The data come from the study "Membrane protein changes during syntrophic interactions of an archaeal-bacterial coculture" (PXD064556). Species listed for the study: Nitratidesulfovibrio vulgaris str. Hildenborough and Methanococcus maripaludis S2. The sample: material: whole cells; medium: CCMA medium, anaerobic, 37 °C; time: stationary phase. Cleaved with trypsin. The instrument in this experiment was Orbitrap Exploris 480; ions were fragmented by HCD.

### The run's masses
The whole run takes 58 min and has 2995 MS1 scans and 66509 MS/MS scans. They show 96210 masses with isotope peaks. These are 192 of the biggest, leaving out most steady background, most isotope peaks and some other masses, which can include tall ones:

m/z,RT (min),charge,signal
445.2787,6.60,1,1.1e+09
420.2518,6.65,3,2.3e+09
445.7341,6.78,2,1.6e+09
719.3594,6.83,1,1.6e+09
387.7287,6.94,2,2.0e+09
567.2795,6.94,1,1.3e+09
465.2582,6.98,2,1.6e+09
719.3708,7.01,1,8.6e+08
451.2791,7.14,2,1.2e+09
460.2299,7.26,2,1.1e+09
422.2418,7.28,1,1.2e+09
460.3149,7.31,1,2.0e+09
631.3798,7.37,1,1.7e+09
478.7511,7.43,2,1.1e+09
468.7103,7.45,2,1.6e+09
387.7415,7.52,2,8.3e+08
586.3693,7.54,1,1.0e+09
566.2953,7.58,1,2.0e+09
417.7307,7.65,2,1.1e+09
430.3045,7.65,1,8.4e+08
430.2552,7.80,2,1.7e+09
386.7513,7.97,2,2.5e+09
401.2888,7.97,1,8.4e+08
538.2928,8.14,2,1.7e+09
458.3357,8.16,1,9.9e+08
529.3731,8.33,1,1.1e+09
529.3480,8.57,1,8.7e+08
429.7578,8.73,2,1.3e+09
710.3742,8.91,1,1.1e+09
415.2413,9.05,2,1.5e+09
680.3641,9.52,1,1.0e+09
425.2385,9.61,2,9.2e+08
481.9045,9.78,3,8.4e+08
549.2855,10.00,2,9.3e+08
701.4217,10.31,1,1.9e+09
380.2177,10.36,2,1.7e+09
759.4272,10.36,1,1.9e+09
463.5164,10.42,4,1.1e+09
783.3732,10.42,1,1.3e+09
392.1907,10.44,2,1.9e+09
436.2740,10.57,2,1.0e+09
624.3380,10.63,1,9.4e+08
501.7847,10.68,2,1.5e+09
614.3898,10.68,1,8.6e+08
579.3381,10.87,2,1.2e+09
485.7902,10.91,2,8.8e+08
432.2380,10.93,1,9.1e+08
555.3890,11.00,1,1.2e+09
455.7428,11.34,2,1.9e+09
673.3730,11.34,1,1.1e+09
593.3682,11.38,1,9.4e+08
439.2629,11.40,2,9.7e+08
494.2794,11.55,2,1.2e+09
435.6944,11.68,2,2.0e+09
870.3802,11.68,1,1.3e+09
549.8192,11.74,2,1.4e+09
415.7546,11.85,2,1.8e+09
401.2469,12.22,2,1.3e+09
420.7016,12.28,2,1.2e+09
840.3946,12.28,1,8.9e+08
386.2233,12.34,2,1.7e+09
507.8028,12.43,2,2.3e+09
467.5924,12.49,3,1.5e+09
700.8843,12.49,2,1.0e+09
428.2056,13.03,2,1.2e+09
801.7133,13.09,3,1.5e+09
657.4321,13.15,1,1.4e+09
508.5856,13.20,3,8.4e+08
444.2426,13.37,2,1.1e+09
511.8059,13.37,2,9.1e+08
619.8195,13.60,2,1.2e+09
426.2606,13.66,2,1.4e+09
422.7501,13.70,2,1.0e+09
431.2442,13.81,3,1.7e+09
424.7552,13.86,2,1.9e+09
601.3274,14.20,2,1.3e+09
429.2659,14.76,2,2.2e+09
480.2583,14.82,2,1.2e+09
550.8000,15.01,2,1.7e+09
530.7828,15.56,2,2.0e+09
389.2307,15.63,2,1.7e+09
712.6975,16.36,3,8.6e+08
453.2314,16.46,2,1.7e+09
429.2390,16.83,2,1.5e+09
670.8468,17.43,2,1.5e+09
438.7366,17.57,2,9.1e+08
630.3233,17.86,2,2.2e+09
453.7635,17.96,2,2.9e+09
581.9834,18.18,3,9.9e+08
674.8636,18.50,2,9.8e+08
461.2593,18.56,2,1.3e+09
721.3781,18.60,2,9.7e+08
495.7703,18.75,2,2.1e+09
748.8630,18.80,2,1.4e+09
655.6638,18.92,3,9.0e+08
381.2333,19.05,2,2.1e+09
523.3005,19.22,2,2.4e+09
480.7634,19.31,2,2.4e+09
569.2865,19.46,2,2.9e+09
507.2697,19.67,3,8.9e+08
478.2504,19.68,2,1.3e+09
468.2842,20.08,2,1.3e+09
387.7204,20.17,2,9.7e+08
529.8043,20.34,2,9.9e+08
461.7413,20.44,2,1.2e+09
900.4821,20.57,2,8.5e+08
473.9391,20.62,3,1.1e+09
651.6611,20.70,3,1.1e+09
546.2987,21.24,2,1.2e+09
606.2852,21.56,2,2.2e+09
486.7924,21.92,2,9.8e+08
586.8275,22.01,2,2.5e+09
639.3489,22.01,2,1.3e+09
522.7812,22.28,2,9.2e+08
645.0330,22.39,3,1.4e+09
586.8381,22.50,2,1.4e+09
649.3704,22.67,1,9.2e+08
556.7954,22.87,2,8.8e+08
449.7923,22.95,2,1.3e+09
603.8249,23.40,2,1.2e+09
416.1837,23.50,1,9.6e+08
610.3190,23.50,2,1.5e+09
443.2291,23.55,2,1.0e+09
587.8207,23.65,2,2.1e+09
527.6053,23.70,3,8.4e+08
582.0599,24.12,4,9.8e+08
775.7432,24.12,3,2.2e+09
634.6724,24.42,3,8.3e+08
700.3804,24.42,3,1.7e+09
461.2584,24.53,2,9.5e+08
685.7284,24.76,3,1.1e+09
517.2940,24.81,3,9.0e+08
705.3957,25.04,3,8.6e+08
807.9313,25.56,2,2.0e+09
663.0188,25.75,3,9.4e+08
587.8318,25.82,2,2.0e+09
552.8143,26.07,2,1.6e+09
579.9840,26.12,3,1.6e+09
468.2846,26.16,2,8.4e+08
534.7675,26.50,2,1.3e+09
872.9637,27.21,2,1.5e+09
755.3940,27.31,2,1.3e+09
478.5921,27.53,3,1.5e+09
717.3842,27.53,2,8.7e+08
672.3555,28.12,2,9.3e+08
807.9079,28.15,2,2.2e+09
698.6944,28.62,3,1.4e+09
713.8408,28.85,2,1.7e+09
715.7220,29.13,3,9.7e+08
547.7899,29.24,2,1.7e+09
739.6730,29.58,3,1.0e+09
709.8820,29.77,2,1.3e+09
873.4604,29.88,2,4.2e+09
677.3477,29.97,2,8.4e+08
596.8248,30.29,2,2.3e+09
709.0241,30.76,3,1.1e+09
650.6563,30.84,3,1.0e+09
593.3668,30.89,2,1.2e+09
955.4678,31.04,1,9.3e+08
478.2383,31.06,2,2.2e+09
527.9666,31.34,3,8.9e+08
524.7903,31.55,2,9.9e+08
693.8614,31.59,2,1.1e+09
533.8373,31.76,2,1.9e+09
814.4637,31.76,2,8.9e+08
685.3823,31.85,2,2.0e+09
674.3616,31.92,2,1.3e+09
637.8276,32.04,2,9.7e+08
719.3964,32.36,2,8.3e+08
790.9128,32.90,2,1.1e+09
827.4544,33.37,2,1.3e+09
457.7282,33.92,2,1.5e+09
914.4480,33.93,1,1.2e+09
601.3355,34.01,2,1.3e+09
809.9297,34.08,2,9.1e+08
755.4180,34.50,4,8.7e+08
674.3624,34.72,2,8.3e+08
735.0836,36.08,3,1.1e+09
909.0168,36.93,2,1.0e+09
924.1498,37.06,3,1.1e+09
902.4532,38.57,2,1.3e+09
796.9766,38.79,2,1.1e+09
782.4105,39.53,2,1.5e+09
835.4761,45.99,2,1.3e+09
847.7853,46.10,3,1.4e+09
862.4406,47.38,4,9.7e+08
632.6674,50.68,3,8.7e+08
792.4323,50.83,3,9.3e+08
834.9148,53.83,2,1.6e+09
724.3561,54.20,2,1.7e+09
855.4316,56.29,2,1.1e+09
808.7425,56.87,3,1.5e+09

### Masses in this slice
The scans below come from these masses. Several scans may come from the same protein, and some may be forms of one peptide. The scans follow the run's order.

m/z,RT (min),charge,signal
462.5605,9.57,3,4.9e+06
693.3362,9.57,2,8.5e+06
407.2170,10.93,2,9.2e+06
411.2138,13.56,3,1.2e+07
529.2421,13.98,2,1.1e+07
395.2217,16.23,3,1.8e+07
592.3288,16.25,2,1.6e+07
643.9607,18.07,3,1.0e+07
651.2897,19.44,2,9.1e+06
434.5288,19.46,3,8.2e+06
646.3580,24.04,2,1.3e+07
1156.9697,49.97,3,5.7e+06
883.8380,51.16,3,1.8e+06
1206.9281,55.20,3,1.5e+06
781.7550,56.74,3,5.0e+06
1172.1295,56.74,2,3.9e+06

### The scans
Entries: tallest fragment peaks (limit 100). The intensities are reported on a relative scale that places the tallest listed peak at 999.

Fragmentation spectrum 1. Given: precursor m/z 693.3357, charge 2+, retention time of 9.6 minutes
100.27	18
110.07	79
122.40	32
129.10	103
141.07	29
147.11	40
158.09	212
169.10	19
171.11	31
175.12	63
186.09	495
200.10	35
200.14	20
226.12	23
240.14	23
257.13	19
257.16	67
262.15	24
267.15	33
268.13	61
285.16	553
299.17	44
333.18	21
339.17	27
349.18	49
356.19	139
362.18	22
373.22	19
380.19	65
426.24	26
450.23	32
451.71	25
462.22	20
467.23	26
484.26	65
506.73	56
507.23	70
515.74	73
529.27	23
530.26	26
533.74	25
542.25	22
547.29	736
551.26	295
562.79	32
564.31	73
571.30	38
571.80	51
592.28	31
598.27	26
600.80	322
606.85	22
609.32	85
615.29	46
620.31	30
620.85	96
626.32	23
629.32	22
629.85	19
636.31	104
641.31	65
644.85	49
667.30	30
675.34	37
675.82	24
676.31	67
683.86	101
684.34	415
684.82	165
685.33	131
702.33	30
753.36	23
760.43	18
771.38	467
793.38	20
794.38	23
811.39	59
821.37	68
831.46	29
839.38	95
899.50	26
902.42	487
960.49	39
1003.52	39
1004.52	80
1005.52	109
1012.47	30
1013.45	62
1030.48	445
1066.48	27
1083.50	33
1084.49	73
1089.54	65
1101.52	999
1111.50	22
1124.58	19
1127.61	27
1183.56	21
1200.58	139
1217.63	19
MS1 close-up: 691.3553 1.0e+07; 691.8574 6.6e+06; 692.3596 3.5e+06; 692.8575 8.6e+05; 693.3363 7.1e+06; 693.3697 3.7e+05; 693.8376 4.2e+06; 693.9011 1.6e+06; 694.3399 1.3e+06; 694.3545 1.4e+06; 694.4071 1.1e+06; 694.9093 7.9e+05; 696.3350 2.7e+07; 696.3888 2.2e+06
Possible peptides: {"NAVAQMSHPTSSR": "very strong"}
From: Tetratricopeptide repeat protein (DVU_0399, Q72F16, Nitratidesulfovibrio vulgaris)
Marked peaks:
imm H	110.07
a2	158.09
AV internal	171.11
y1	175.12
b2	186.09
AQ internal	200.10
a3	257.16
y2	262.15
b3-H2O	267.15
b3-NH3	268.13
b3	285.16
VAQ internal	299.17
b4-NH3	339.17
y3	349.18
b4	356.19
y4	450.23
y8++	451.71
b5-NH3	467.23
b5	484.26
y9-H2O++	506.73
y9-NH3++	507.23
y9++	515.74
y5-NH3	530.26
y10-H2O++	542.25
y5	547.29
y10++	551.26
y11-NH3++	592.28
b6-NH3	598.27
y11++	600.80
b6	615.29
y12++	636.31
y6	684.34
prec-NH3++	684.82
b7	702.33
y7-H2O	753.36
y7	771.38
a8	811.39
b8-H2O	821.37
b8	839.38
y8	902.42
y9-H2O	1012.47
y9-NH3	1013.45
y9	1030.48
y10-H2O	1083.50
y10-NH3	1084.49
y10	1101.52
y11-NH3	1183.56
y11	1200.58

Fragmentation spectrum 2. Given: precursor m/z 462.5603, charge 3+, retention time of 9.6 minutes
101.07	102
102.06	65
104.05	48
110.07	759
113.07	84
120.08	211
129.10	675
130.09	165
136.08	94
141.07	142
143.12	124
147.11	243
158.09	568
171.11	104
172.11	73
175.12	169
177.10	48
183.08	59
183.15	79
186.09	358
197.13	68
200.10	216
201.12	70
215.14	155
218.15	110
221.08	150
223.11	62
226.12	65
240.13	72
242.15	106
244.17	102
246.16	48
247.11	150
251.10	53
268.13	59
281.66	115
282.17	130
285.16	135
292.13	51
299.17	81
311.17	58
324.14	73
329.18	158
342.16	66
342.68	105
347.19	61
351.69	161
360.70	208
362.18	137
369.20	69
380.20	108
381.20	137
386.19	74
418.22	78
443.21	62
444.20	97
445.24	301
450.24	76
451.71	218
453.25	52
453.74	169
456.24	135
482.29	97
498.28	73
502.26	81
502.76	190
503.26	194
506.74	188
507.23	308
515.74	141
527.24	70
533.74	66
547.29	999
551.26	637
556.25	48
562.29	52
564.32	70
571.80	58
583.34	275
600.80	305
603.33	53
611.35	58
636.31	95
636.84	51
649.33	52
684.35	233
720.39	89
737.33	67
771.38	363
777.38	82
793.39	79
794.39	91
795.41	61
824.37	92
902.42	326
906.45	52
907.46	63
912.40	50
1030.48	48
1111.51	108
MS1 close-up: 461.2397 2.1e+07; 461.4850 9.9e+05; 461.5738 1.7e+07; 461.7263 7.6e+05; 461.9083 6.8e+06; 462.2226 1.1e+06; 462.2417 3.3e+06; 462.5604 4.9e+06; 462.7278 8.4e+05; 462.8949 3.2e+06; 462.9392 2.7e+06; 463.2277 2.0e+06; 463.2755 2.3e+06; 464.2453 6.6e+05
Same neutral mass as scan 1, in a different charge state and at about the same time. Shared peaks include scan 1's y7, y8, y8++, y9, y9++, y10++, y11++ and y12++.
Possible peptides: {"NAVAQMSHPTSSR": "very strong"}
From: Tetratricopeptide repeat protein (DVU_0399, Q72F16, Nitratidesulfovibrio vulgaris)
Marked peaks:
imm Q	101.07
imm M	104.05
imm H	110.07
AV-CO internal	143.12
a2	158.09
AV internal	171.11
AQ-CO internal	172.11
y1	175.12
b2	186.09
AQ internal	200.10
AVA internal	242.15
b3-NH3	268.13
b3	285.16
VAQ internal	299.17
y6++	342.68
y7++	386.19
y8++	451.71
y9-H2O++	506.74
y9-NH3++	507.23
y9++	515.74
y5	547.29
y10++	551.26
y11++	600.80
y12++	636.31
y6	684.35
y7	771.38
y8	902.42
y9	1030.48

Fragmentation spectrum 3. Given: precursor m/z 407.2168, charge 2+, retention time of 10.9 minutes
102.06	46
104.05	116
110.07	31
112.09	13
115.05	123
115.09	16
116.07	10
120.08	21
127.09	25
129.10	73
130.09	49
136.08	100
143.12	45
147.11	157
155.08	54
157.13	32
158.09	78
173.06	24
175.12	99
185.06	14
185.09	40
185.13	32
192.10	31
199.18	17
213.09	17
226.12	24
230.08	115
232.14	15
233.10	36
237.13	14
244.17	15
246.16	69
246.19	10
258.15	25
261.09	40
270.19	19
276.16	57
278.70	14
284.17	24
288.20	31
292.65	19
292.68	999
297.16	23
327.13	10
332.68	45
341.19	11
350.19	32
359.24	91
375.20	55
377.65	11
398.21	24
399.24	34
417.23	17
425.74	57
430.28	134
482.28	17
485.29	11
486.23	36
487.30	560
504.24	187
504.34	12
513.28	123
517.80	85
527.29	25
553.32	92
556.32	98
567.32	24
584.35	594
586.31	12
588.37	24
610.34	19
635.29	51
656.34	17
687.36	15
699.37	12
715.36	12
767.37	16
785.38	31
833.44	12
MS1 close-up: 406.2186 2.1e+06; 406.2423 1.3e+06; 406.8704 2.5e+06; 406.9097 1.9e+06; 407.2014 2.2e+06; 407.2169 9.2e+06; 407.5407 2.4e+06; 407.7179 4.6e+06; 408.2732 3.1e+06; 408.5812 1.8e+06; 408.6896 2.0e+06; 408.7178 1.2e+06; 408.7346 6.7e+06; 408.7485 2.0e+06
Possible peptides: {"GGDPGAALR": "very strong"}
From: indole-3-glycerol-phosphate synthase (trpC, Q72EV0, Nitratidesulfovibrio vulgaris)
Marked peaks:
imm R-NH3	112.09
b2	115.05
PG-CO internal	127.09
PG internal	155.08
AL-CO internal	157.13
y1-NH3	158.09
GD internal	173.06
y1	175.12
DP-CO internal	185.09
AL internal	185.13
DP internal	213.09
PGA internal	226.12
b3	230.08
y2-H2O	270.19
y2	288.20
y6++	292.68
PGAA internal	297.16
b4	327.13
y7-H2O++	341.19
y7++	350.19
y3	359.24
prec-H2O++	398.21
y4	430.28
y5	487.30
y6	584.35

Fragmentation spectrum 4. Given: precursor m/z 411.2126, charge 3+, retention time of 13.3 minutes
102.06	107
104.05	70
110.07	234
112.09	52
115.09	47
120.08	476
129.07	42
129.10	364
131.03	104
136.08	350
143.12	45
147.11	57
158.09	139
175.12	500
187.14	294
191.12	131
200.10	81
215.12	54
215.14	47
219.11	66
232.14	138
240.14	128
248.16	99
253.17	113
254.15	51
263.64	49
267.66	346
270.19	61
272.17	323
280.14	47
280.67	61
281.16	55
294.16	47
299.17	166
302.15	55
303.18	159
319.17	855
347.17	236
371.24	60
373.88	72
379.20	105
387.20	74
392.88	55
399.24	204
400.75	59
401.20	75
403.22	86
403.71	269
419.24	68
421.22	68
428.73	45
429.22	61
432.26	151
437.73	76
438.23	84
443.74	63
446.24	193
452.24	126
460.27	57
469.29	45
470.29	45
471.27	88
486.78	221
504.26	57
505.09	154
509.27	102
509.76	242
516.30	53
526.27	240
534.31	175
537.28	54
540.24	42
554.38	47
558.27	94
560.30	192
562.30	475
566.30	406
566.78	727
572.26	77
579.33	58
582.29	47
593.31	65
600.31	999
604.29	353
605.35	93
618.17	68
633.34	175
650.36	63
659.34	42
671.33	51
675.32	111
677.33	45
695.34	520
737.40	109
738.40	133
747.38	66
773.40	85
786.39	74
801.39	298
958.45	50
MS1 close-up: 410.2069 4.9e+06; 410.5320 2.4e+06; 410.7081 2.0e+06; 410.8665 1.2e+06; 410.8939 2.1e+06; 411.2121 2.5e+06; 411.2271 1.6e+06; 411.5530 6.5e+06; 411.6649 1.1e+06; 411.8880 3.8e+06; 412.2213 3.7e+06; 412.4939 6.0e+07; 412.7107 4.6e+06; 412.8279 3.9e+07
Possible peptides: {"VNDRGPFVGDR": "very strong"}
From: Probable endolytic peptidoglycan transglycosylase RlpA (rlpA, Q72F18, Nitratidesulfovibrio vulgaris)
Marked peaks:
imm R-NH3	112.09
imm F	120.08
y1-NH3	158.09
y1	175.12
y3	347.17
y4	446.24
y8++	452.24
y9++	509.76
y10-NH3++	558.27
y10++	566.78
y5	593.31
y7	747.38
b7	786.39

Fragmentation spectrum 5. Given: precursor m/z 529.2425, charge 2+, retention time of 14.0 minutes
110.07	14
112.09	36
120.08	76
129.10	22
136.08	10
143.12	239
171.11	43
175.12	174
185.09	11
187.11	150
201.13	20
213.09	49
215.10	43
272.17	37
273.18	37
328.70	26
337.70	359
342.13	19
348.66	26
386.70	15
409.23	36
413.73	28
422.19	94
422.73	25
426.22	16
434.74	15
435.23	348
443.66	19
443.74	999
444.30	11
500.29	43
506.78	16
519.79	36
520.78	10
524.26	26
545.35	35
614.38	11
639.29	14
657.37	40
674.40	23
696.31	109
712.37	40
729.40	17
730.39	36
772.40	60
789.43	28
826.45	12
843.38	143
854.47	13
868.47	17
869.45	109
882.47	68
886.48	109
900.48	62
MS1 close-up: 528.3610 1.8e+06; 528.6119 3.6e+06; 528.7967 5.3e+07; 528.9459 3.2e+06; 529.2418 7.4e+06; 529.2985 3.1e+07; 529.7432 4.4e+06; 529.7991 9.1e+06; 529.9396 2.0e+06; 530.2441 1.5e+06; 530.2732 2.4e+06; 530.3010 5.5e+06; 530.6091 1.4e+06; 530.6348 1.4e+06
Possible peptides: {"DVFGDDHPR": "very strong"}
From: Tetratricopeptide repeat protein (DVU_0399, Q72F16, Nitratidesulfovibrio vulgaris)
Marked peaks:
imm H	110.07
imm R-NH3	112.09
imm F	120.08
y1	175.12
a2	187.11
b2	215.10
y2	272.17
y6++	348.66
y3	409.23
y7++	422.19
y4	524.26
y5	639.29
y6	696.31
y7	843.38
Looks chimeric with: GLPDETLRR, 2+, precursor 528.80. Ions: b2 171.11, y3 444.30, y4 545.35, y5 674.40, y6 789.43, b8 882.47, y7 886.48

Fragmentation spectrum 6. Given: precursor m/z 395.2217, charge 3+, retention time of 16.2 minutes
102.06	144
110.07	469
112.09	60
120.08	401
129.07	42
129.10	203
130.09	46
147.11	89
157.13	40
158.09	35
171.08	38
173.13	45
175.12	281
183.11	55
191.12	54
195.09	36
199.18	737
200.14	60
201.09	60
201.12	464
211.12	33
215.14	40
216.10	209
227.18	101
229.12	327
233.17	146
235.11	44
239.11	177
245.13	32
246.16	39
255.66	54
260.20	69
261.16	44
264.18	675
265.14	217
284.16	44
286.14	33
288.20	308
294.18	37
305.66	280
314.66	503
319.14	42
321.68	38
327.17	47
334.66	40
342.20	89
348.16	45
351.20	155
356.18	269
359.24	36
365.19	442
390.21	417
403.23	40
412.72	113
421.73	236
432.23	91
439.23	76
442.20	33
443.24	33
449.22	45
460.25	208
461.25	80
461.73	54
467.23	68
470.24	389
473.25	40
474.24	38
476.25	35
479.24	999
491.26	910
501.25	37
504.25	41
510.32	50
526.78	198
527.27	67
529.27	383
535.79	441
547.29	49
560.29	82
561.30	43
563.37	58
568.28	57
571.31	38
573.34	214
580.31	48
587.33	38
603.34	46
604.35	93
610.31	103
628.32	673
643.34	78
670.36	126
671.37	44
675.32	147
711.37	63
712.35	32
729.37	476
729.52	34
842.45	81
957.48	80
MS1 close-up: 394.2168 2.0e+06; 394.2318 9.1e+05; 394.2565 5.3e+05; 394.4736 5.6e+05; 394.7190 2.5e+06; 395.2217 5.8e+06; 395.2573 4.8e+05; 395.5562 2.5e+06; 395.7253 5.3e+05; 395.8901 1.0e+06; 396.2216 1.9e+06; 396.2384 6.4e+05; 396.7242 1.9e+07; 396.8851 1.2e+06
Possible peptides: {"IIDLTHTGASR": "very strong"}
From: Probable endolytic peptidoglycan transglycosylase RlpA (rlpA, Q72F18, Nitratidesulfovibrio vulgaris)
Marked peaks:
imm H	110.07
imm R-NH3	112.09
GA internal	129.07
y1-NH3	158.09
y1	175.12
a2	199.18
ID-CO internal	201.12
TH-CO internal	211.12
LT internal	215.14
GAS internal	216.10
b2	227.18
ID internal	229.12
TH internal	239.11
y2-NH3	245.13
y6-H2O++	305.66
y6++	314.66
b3	342.20
y7-H2O++	356.18
y7++	365.19
y4	390.21
y8-H2O++	412.72
y8++	421.73
DLTH internal	467.23
y9-H2O++	470.24
y5-H2O	473.25
y5-NH3	474.24
y9++	479.24
y5	491.26
y10-H2O++	526.78
y10-NH3++	527.27
y10++	535.79
y6-H2O	610.31
y6	628.32
y7-NH3	712.35
y7	729.37
y8	842.45
y9	957.48

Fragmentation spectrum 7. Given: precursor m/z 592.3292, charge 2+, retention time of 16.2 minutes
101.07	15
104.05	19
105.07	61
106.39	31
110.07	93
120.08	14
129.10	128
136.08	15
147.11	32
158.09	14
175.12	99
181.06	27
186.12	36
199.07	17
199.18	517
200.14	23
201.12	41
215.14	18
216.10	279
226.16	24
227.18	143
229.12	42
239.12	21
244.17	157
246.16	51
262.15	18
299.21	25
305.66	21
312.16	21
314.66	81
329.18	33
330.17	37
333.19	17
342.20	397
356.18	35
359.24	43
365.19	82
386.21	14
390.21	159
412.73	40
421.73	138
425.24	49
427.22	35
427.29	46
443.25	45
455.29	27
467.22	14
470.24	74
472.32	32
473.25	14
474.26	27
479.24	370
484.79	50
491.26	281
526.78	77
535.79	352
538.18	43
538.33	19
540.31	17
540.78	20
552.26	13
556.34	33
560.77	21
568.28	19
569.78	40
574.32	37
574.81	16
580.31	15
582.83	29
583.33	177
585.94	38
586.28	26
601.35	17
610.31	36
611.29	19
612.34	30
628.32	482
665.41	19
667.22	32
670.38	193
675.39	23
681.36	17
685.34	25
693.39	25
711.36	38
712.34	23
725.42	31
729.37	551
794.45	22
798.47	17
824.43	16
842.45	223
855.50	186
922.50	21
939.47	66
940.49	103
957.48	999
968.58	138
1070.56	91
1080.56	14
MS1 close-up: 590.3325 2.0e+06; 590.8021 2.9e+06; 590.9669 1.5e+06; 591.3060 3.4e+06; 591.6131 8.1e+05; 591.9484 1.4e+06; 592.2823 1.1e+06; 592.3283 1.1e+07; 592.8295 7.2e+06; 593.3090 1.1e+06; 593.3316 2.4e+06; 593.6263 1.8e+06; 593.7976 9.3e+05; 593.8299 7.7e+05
The same neutral mass as scan 6, at another charge and at about the same time. Recurring here: that scan's y6++, y7, y7++, y8, y8++, y9, y9++ and y10++.
Possible peptides: {"IIDLTHTGASR": "very strong"}
From: Probable endolytic peptidoglycan transglycosylase RlpA (rlpA, Q72F18, Nitratidesulfovibrio vulgaris)
Marked peaks:
imm H	110.07
y1-NH3	158.09
y1	175.12
a2	199.18
ID-CO internal	201.12
LT internal	215.14
GAS internal	216.10
b2	227.18
ID internal	229.12
TH internal	239.12
y2	262.15
y6-H2O++	305.66
DLT-H2O internal	312.16
y6++	314.66
DLT internal	330.17
y3	333.19
b3	342.20
y7-H2O++	356.18
y7++	365.19
y4	390.21
y8-H2O++	412.73
y8++	421.73
a4	427.29
IDLT internal	443.25
b4	455.29
DLTH internal	467.22
y9-H2O++	470.24
y5-H2O	473.25
y9++	479.24
y5	491.26
y10-H2O++	526.78
y10++	535.79
b5	556.34
prec-H2O++	583.33
y6-H2O	610.31
y6-NH3	611.29
y6	628.32
b6	693.39
y7-H2O	711.36
y7-NH3	712.34
y7	729.37
b7	794.45
y8	842.45
b9	922.50
y9-H2O	939.47
y9	957.48
y10	1070.56

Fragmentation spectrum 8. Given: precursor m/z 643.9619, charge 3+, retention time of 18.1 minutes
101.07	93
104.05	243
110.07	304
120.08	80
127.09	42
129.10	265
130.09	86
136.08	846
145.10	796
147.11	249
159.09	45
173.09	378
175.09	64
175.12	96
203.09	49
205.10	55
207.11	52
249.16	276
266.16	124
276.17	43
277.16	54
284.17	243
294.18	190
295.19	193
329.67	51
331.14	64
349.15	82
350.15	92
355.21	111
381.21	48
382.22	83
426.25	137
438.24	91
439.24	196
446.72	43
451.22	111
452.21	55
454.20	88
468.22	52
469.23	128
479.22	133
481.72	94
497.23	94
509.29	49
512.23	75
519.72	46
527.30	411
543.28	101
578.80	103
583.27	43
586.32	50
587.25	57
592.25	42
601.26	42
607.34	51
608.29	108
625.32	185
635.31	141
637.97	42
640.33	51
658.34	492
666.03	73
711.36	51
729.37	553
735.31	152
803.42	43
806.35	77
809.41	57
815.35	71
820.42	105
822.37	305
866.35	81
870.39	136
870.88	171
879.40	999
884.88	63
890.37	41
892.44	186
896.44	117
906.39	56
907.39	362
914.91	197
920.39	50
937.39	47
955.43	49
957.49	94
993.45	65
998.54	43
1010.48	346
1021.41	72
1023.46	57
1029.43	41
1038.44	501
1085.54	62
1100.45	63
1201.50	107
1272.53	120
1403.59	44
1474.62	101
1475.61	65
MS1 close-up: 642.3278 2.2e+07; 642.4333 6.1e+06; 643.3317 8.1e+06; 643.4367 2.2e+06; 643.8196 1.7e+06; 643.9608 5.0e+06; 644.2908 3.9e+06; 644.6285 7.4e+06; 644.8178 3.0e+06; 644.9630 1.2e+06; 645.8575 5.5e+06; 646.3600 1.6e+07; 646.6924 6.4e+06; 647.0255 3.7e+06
Possible peptides: {"TANGERYDMYAMTAAHK": "very strong"}
From: Probable endolytic peptidoglycan transglycosylase RlpA (rlpA, Q72F18, Nitratidesulfovibrio vulgaris)
Marked peaks:
imm M	104.05
imm H	110.07
y1-H2O	129.10
y1-NH3	130.09
imm Y	136.08
a2	145.10
y1	147.11
b2	173.09
AM-CO internal	175.09
AM internal	203.09
y2-H2O	266.16
y2	284.17
y6++	329.67
y3	355.21
y4	426.25
y8++	446.72
b8++	454.20
y5-H2O	509.29
b9++	519.72
y5	527.30
b10-H2O++	592.25
y6-H2O	640.33
y6	658.34
y7-H2O	711.36
y7	729.37
y14++	822.37
y15-H2O++	870.39
y15-NH3++	870.88
y15++	879.40
b8-NH3	890.37
y8	892.44
y16-NH3++	906.39
b8	907.39
y16++	914.91
b9-NH3	1021.41
b9	1038.44
b10	1201.50
b11	1272.53
b12	1403.59

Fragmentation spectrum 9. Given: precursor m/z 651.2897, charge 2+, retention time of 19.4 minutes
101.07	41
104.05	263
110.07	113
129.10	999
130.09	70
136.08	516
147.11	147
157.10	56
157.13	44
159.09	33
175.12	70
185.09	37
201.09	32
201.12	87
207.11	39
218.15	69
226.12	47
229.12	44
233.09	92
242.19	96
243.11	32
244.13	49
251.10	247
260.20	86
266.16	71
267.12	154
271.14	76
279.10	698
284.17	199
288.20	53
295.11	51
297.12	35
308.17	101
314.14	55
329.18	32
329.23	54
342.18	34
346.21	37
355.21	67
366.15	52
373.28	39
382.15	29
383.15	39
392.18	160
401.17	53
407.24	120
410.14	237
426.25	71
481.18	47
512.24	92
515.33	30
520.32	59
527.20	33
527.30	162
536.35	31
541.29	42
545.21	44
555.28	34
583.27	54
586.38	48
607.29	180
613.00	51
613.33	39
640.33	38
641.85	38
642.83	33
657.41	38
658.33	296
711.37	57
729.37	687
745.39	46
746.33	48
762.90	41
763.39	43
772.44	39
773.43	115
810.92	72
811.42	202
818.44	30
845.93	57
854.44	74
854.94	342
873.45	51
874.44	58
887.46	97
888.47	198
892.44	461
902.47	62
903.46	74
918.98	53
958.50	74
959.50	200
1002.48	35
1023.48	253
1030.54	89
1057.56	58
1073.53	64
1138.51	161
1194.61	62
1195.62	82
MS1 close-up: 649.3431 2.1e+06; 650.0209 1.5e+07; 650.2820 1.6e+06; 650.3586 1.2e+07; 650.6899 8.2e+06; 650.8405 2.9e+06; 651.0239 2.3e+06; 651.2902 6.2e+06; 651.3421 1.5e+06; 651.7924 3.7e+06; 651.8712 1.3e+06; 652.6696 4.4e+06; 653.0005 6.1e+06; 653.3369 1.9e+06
Relative to scan 8, this peptide measures about 628.30 Da lighter. Shared peaks include that scan's y1, y2, y3, y4, y5, y7 and y8. Shifted by that mass: scan 8's b8 to 279.10 (b2 here), b9 to 410.14 (b3 here).
Possible peptides: {"YDMYAMTAAHK": "very strong"}
From: Probable endolytic peptidoglycan transglycosylase RlpA (rlpA, Q72F18, Nitratidesulfovibrio vulgaris)
Marked peaks:
imm M	104.05
imm H	110.07
y1-H2O	129.10
y1-NH3	130.09
imm Y	136.08
y1	147.11
TAA-H2O internal	226.12
TAA internal	244.13
a2	251.10
y2-H2O	266.16
MY-CO internal	267.12
b2	279.10
y2	284.17
MY internal	295.11
y3	355.21
MYA internal	366.15
a3	382.15
b3	410.14
y4	426.25
DMYA internal	481.18
y5	527.30
y6-H2O	640.33
y7-H2O	711.37
y7	729.37
y8	892.44
y9	1023.48
y10	1138.51
Looks chimeric with: VGNAADDAAGLAVR, 2+, precursor 650.34. Ions: b2 157.10, y1 175.12, b3 271.14, b4 342.18, y5 515.33, y7 657.41, y8 772.44, y9 887.46, y10 958.50

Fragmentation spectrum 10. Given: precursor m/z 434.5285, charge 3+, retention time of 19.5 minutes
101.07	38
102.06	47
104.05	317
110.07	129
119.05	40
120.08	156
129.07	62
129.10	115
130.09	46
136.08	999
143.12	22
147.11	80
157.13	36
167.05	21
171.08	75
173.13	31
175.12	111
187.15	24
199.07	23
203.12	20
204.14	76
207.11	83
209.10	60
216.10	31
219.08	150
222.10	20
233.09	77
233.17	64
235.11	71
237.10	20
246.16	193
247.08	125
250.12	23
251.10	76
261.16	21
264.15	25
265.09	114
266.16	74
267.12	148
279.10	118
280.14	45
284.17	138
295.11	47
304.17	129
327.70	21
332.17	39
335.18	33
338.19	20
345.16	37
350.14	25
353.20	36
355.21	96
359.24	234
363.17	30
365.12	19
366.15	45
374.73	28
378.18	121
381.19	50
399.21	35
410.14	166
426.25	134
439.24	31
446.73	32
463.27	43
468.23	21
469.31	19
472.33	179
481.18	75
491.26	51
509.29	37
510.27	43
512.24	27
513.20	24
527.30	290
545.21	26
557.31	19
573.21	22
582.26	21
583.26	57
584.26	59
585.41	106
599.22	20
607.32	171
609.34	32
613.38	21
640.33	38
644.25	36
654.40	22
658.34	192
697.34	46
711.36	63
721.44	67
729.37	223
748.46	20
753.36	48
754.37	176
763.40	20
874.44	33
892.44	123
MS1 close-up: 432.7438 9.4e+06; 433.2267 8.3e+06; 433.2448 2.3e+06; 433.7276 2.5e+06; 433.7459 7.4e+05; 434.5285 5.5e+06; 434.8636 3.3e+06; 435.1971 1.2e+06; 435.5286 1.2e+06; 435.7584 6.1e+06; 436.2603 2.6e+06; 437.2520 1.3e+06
The same neutral mass as scan 9, in a different charge state and at about the same time. The peaks in common include that scan's b3, y1, y2, y3, y4, y5, y7 and y8.
Possible peptides: {"YDMYAMTAAHK": "very strong"}
From: Probable endolytic peptidoglycan transglycosylase RlpA (rlpA, Q72F18, Nitratidesulfovibrio vulgaris)
Marked peaks:
imm M	104.05
imm H	110.07
y1-H2O	129.10
y1-NH3	130.09
imm Y	136.08
y1	147.11
YA-CO internal	207.11
AH internal	209.10
DM-CO internal	219.08
YA internal	235.11
DM internal	247.08
a2	251.10
y5++	264.15
y2-H2O	266.16
MY-CO internal	267.12
b2	279.10
AAH internal	280.14
y2	284.17
MY internal	295.11
y3	355.21
MYA internal	366.15
TAAH internal	381.19
b3	410.14
y4	426.25
y8++	446.73
DMYA internal	481.18
y5-H2O	509.29
y5-NH3	510.27
y9++	512.24
y5	527.30
a4	545.21
b4	573.21
y6-H2O	640.33
y6	658.34
y7-H2O	711.36
y7	729.37
y8-H2O	874.44
y8	892.44

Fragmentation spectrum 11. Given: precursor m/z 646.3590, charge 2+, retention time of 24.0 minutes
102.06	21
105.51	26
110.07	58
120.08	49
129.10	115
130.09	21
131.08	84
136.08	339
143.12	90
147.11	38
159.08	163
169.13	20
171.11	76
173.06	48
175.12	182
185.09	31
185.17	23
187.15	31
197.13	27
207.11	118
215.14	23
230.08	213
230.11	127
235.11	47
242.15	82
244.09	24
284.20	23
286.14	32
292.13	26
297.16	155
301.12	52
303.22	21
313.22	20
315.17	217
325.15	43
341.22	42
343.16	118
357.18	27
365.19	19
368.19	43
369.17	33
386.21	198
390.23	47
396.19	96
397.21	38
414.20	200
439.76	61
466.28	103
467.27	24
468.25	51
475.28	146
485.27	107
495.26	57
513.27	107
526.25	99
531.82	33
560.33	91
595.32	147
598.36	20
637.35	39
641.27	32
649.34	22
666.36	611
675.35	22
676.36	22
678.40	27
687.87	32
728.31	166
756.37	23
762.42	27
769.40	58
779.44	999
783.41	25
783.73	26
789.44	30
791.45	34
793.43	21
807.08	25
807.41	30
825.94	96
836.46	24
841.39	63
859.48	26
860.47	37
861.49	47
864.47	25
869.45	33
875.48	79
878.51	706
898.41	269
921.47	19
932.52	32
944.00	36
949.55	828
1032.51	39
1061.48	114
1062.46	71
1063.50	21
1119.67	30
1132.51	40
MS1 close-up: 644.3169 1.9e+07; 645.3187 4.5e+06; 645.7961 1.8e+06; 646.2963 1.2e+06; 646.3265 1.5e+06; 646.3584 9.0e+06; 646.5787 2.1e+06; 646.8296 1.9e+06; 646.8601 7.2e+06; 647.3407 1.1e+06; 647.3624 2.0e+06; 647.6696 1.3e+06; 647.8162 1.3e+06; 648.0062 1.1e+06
Possible peptides: {"GDGLAVIAEYKR": "very strong"}
From: indole-3-glycerol-phosphate synthase (trpC, Q72EV0, Nitratidesulfovibrio vulgaris)
Marked peaks:
imm E	102.06
imm Y	136.08
GL-CO internal	143.12
GL internal	171.11
b2	173.06
y1	175.12
b3	230.08
GLA internal	242.15
LAV internal	284.20
DGL internal	286.14
y2	303.22
a4	315.17
b4-H2O	325.15
b4	343.16
DGLA internal	357.18
a5	386.21
y6++	390.23
b5-H2O	396.19
b5	414.20
y7++	439.76
y3	466.28
y8++	475.28
a6	485.27
b6-H2O	495.26
b6	513.27
y9++	531.82
y10++	560.33
y4	595.32
prec-H2O++	637.35
y5-NH3	649.34
y5	666.36
y6-NH3	762.42
y6	779.44
y7-NH3	861.49
y7	878.51
y8-NH3	932.52
y8	949.55
y10	1119.67

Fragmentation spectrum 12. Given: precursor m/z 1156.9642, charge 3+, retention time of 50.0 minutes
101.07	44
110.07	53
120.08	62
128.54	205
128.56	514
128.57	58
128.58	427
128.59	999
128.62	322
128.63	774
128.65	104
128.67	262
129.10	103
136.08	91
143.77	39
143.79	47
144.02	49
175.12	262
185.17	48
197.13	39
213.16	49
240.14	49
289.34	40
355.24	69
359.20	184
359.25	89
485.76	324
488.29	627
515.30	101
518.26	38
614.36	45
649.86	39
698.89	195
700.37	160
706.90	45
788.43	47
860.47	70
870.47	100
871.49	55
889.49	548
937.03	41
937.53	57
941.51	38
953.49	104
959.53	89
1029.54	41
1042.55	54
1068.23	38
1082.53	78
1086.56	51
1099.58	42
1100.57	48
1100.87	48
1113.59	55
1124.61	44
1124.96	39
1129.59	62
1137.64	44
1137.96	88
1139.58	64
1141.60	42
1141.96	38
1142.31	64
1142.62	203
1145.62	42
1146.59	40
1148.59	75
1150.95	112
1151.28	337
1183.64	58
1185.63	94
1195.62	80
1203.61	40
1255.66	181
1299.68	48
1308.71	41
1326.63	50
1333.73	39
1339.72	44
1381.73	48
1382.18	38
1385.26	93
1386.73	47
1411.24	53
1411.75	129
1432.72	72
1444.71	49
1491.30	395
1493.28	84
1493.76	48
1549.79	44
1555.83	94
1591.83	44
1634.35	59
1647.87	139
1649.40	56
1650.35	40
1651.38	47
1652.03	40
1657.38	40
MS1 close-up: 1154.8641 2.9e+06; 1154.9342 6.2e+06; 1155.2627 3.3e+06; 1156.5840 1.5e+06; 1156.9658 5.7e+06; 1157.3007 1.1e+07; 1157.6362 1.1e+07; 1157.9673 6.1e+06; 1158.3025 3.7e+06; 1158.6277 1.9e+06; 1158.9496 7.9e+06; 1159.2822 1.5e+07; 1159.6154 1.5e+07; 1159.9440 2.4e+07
Possible peptides: {"LVAALYGDRPELLYVQAAEALLEGGRPDEALR": "strong"}
From: Tetratricopeptide repeat protein (DVU_0399, Q72F16, Nitratidesulfovibrio vulgaris)
Marked peaks:
imm Q	101.07
imm Y	136.08
y1	175.12
a2	185.17
b2	213.16
b4	355.24
y3	359.25
y9++	485.76
y4	488.29
b12++	649.86
y13++	698.89
y6	700.37
b17++	937.03
b17++ isotope	937.53
b9-H2O	941.51
y9-NH3	953.49
b9	959.53
y19++	1029.54
y10-NH3	1082.53
y21++	1142.62
prec-H2O+++	1150.95
prec-NH3+++	1151.28
b11	1185.63
y11-NH3	1195.62
y23++	1255.66
y12-NH3	1308.71
y24++	1333.73
b26++	1385.26
y26-NH3++	1411.24
b28++	1491.30
b29++	1555.83
b31++	1647.87

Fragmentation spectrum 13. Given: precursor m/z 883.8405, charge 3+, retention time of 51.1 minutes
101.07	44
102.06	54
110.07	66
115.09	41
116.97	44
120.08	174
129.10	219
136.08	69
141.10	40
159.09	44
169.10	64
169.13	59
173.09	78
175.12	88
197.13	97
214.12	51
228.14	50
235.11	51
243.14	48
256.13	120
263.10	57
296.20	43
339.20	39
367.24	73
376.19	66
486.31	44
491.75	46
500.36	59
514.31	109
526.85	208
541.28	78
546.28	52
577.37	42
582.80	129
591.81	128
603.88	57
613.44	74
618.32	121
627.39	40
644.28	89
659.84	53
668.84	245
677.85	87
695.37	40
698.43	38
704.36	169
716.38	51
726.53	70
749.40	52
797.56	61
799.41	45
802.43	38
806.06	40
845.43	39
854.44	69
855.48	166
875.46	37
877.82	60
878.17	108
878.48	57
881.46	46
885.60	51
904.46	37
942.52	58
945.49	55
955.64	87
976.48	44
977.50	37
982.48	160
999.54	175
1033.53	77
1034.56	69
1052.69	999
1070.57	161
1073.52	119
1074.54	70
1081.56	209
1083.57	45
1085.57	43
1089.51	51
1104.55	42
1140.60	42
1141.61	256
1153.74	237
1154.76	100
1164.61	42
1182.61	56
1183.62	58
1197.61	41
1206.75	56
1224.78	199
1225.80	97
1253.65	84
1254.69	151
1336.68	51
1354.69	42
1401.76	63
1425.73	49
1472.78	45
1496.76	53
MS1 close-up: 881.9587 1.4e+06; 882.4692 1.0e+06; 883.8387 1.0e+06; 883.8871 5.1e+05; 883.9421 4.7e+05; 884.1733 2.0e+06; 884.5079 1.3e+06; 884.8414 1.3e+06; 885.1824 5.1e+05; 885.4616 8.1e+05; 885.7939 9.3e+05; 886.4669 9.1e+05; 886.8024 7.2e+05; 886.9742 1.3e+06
Possible peptides: {"DFIMHPLQVTATAATPASALLLIVR": "very strong"}
From: indole-3-glycerol-phosphate synthase (trpC, Q72EV0, Nitratidesulfovibrio vulgaris)
Marked peaks:
imm Q	101.07
imm H	110.07
imm F	120.08
PA-CO internal	141.10
PA internal	169.10
TA internal	173.09
y1	175.12
QV internal	228.14
a2	235.11
PAS internal	256.13
b2	263.10
b3	376.19
b8++	491.75
y4	500.36
y10++	526.85
b9++	541.28
y11++	577.37
b10-H2O++	582.80
b10++	591.81
y12-H2O++	603.88
y5	613.44
b11-H2O++	618.32
b5	644.28
b12-H2O++	668.84
b12++	677.85
b13-H2O++	704.36
y6	726.53
y7	797.56
b15++	799.41
b7	854.44
prec-H2O+++	877.82
prec-NH3+++	878.17
y9	955.64
b8	982.48
y10	1052.69
b9	1081.56
y11	1153.74
b10-H2O	1164.61
b10	1182.61
b10 isotope	1183.62
y12-H2O	1206.75
y12	1224.78
b11	1253.65
b12-H2O	1336.68
b12	1354.69
b13	1425.73
b14	1496.76

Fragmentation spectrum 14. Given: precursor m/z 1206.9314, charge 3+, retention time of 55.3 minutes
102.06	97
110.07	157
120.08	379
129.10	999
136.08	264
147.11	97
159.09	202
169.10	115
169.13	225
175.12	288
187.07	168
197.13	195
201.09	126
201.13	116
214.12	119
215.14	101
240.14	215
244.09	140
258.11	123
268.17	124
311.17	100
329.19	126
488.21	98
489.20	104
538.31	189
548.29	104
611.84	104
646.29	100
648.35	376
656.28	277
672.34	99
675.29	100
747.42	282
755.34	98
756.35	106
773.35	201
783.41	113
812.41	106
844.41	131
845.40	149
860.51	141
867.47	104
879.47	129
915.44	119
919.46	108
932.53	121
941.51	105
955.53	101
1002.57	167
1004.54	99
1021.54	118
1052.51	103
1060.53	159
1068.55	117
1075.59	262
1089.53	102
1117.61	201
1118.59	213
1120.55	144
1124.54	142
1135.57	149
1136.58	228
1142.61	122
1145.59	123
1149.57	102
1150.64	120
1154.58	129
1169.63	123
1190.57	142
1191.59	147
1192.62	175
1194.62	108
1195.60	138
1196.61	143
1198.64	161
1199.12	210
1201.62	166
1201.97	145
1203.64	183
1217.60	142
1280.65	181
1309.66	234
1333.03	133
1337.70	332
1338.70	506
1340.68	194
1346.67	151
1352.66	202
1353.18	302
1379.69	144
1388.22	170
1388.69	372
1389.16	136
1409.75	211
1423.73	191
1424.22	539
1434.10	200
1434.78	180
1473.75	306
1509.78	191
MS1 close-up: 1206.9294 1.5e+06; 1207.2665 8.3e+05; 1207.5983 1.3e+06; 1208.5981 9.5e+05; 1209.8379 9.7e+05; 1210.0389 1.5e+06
Possible peptides: {"DAAETWVAASGMSAPEHLAAAATAGYDAALVGTALMR isolated at M+1": "strong"}
From: indole-3-glycerol-phosphate synthase (trpC, Q72EV0, Nitratidesulfovibrio vulgaris)
Marked peaks:
imm E	102.06
imm H	110.07
imm Y	136.08
imm W	159.09
y1	175.12
b2	187.07
AAA internal	214.12
b3	258.11
VAAS internal	329.19
b5	488.21
PEHLA internal	548.29
y6	648.35
b6-H2O	656.28
y7	747.42
b7-H2O	755.34
b7-H2O isotope	756.35
b7	773.35
y8	860.51
y10	1002.57
y11	1117.61
y23++	1135.57
y12	1280.65
y13	1337.70
y13 isotope	1338.70
y15	1509.78

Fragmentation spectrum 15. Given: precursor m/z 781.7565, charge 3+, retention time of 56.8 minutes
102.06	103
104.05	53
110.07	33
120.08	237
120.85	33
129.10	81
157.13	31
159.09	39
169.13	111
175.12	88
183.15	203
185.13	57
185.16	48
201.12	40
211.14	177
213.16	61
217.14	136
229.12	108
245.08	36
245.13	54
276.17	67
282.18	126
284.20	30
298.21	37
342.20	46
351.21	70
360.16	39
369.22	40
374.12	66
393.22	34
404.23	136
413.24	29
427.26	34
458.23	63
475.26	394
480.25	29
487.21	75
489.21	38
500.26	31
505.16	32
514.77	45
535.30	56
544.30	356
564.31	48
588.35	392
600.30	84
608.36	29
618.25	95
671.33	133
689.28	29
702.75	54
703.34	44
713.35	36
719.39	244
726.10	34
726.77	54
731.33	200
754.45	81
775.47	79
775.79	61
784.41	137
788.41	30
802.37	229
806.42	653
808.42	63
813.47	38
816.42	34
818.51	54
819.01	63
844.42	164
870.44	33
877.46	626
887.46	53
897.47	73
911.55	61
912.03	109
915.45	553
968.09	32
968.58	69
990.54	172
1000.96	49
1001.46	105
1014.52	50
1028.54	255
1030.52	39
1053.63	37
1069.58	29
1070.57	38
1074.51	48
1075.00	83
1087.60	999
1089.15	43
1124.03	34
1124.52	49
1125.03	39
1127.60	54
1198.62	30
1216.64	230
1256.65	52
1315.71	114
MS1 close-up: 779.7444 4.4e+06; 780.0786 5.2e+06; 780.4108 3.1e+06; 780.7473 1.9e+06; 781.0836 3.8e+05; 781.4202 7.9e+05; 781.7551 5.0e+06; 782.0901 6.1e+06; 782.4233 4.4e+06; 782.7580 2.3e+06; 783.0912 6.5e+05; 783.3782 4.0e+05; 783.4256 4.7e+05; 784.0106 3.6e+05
Possible peptides: {"LMDEELLAIVEPLASMLAQTR": "very strong"}
From: Tetratricopeptide repeat protein (DVU_0399, Q72F16, Nitratidesulfovibrio vulgaris)
Marked peaks:
imm E	102.06
imm M	104.05
LA-CO internal	157.13
y1	175.12
PL-CO internal	183.15
LA internal	185.13
IV-CO internal	185.16
VE-CO internal	201.12
PL internal	211.14
IV internal	213.16
a2	217.14
VE internal	229.12
DE internal	245.08
b2	245.13
y2	276.17
PLA internal	282.18
AIV internal	284.20
LLA internal	298.21
IVE internal	342.20
b3	360.16
PLAS internal	369.22
DEE internal	374.12
y3	404.23
AIVE internal	413.24
ELLA internal	427.26
y4	475.26
DEEL internal	487.21
b4	489.21
PLASM internal	500.26
MDEE internal	505.16
y10-H2O++	535.30
y10++	544.30
y5	588.35
b5	618.25
a6	703.34
y6	719.39
b6	731.33
y7-H2O	788.41
y7	806.42
a7	816.42
b7	844.42
y8	877.46
b8	915.45
y9	990.54
b9	1028.54
y10-H2O	1069.58
y10-NH3	1070.57
y10	1087.60
y11-H2O	1198.62
y11	1216.64
b11	1256.65
y12	1315.71

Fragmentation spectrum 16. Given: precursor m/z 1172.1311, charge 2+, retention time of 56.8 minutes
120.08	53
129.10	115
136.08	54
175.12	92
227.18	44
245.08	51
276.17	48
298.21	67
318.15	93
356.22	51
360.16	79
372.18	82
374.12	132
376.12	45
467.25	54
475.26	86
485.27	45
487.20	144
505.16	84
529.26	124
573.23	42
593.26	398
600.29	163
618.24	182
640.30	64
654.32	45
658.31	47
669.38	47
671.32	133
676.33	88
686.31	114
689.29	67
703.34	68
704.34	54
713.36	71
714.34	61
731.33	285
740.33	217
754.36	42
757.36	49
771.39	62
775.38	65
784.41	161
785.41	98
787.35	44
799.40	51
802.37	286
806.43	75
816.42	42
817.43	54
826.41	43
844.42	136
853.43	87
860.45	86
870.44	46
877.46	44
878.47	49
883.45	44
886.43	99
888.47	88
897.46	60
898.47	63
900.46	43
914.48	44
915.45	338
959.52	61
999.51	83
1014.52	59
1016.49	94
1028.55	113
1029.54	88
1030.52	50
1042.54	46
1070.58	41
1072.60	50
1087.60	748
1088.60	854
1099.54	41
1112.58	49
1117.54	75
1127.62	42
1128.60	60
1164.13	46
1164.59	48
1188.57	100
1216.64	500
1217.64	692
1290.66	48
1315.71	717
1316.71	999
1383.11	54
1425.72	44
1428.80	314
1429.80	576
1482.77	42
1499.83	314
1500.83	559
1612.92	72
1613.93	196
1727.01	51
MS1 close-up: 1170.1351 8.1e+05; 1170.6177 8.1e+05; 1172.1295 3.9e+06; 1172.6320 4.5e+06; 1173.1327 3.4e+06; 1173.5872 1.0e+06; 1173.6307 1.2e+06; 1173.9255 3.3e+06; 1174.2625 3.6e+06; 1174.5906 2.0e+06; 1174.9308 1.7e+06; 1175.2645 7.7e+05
The same neutral mass as scan 15, in a different charge state and at about the same time. Recurring here: scan 15's y1, y2, y4, y7, y8, y10, y11 and y12.
Possible peptides: {"LMDEELLAIVEPLASMLAQTR": "very strong"}
From: Tetratricopeptide repeat protein (DVU_0399, Q72F16, Nitratidesulfovibrio vulgaris)
Marked peaks:
y1	175.12
y2	276.17
LLA internal	298.21
ELL internal	356.22
b3	360.16
EEL internal	372.18
DEE internal	374.12
MDE internal	376.12
y4	475.26
EELL internal	485.27
DEEL internal	487.20
MDEE internal	505.16
b5	618.24
b6	731.33
y7	806.43
a7	816.42
b7-H2O	826.41
b7	844.42
y8	877.46
b8	915.45
b9	1028.55
y10-NH3	1070.58
y10	1087.60
y10 isotope	1088.60
b10	1127.62
y11	1216.64
y11 isotope	1217.64
y12	1315.71
y12 isotope	1316.71
y13	1428.80
y14	1499.83
y14 isotope	1500.83
y15	1612.92

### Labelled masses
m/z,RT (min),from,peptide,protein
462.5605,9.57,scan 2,NAVAQMSHPTSSR,Tetratricopeptide repeat protein (Q72F16)
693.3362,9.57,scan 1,NAVAQMSHPTSSR,Tetratricopeptide repeat protein (Q72F16)
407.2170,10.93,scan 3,GGDPGAALR,trpC
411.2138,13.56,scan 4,VNDRGPFVGDR,rlpA
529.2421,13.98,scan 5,DVFGDDHPR,Tetratricopeptide repeat protein (Q72F16)
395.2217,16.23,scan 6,IIDLTHTGASR,rlpA
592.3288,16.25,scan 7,IIDLTHTGASR,rlpA
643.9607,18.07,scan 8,TANGERYDMYAMTAAHK,rlpA
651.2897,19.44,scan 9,YDMYAMTAAHK,rlpA
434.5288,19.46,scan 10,YDMYAMTAAHK,rlpA
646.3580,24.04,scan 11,GDGLAVIAEYKR,trpC
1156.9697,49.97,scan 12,LVAALYGDRPELLYVQAAEALLEGGRPDEALR,Tetratricopeptide repeat protein (Q72F16)
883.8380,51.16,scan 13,DFIMHPLQVTATAATPASALLLIVR,trpC
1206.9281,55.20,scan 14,DAAETWVAASGMSAPEHLAAAATAGYDAALVGTALMR isolated at M+1,trpC
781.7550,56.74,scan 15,LMDEELLAIVEPLASMLAQTR,Tetratricopeptide repeat protein (Q72F16)
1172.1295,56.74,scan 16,LMDEELLAIVEPLASMLAQTR,Tetratricopeptide repeat protein (Q72F16)

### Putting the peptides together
- Scans 1, 2, 5, 12, 15 and 16: 4 peptides of Tetratricopeptide repeat protein (DVU_0399, Q72F16, Nitratidesulfovibrio vulgaris). These scans cover residues 118-138, 185-225 and 245-257 of its 262 residues.
- Scans 3, 11, 13 and 14: 4 peptides of indole-3-glycerol-phosphate synthase (trpC, Q72EV0, Nitratidesulfovibrio vulgaris). These scans cover residues 42-53, 112-136 and 204-249 of its 257 residues.
- Scans 4, 6, 7, 8, 9 and 10: 4 peptides of Probable endolytic peptidoglycan transglycosylase RlpA (rlpA, Q72F18, Nitratidesulfovibrio vulgaris). These scans cover residues 81-97 and 120-141 of its 243 residues.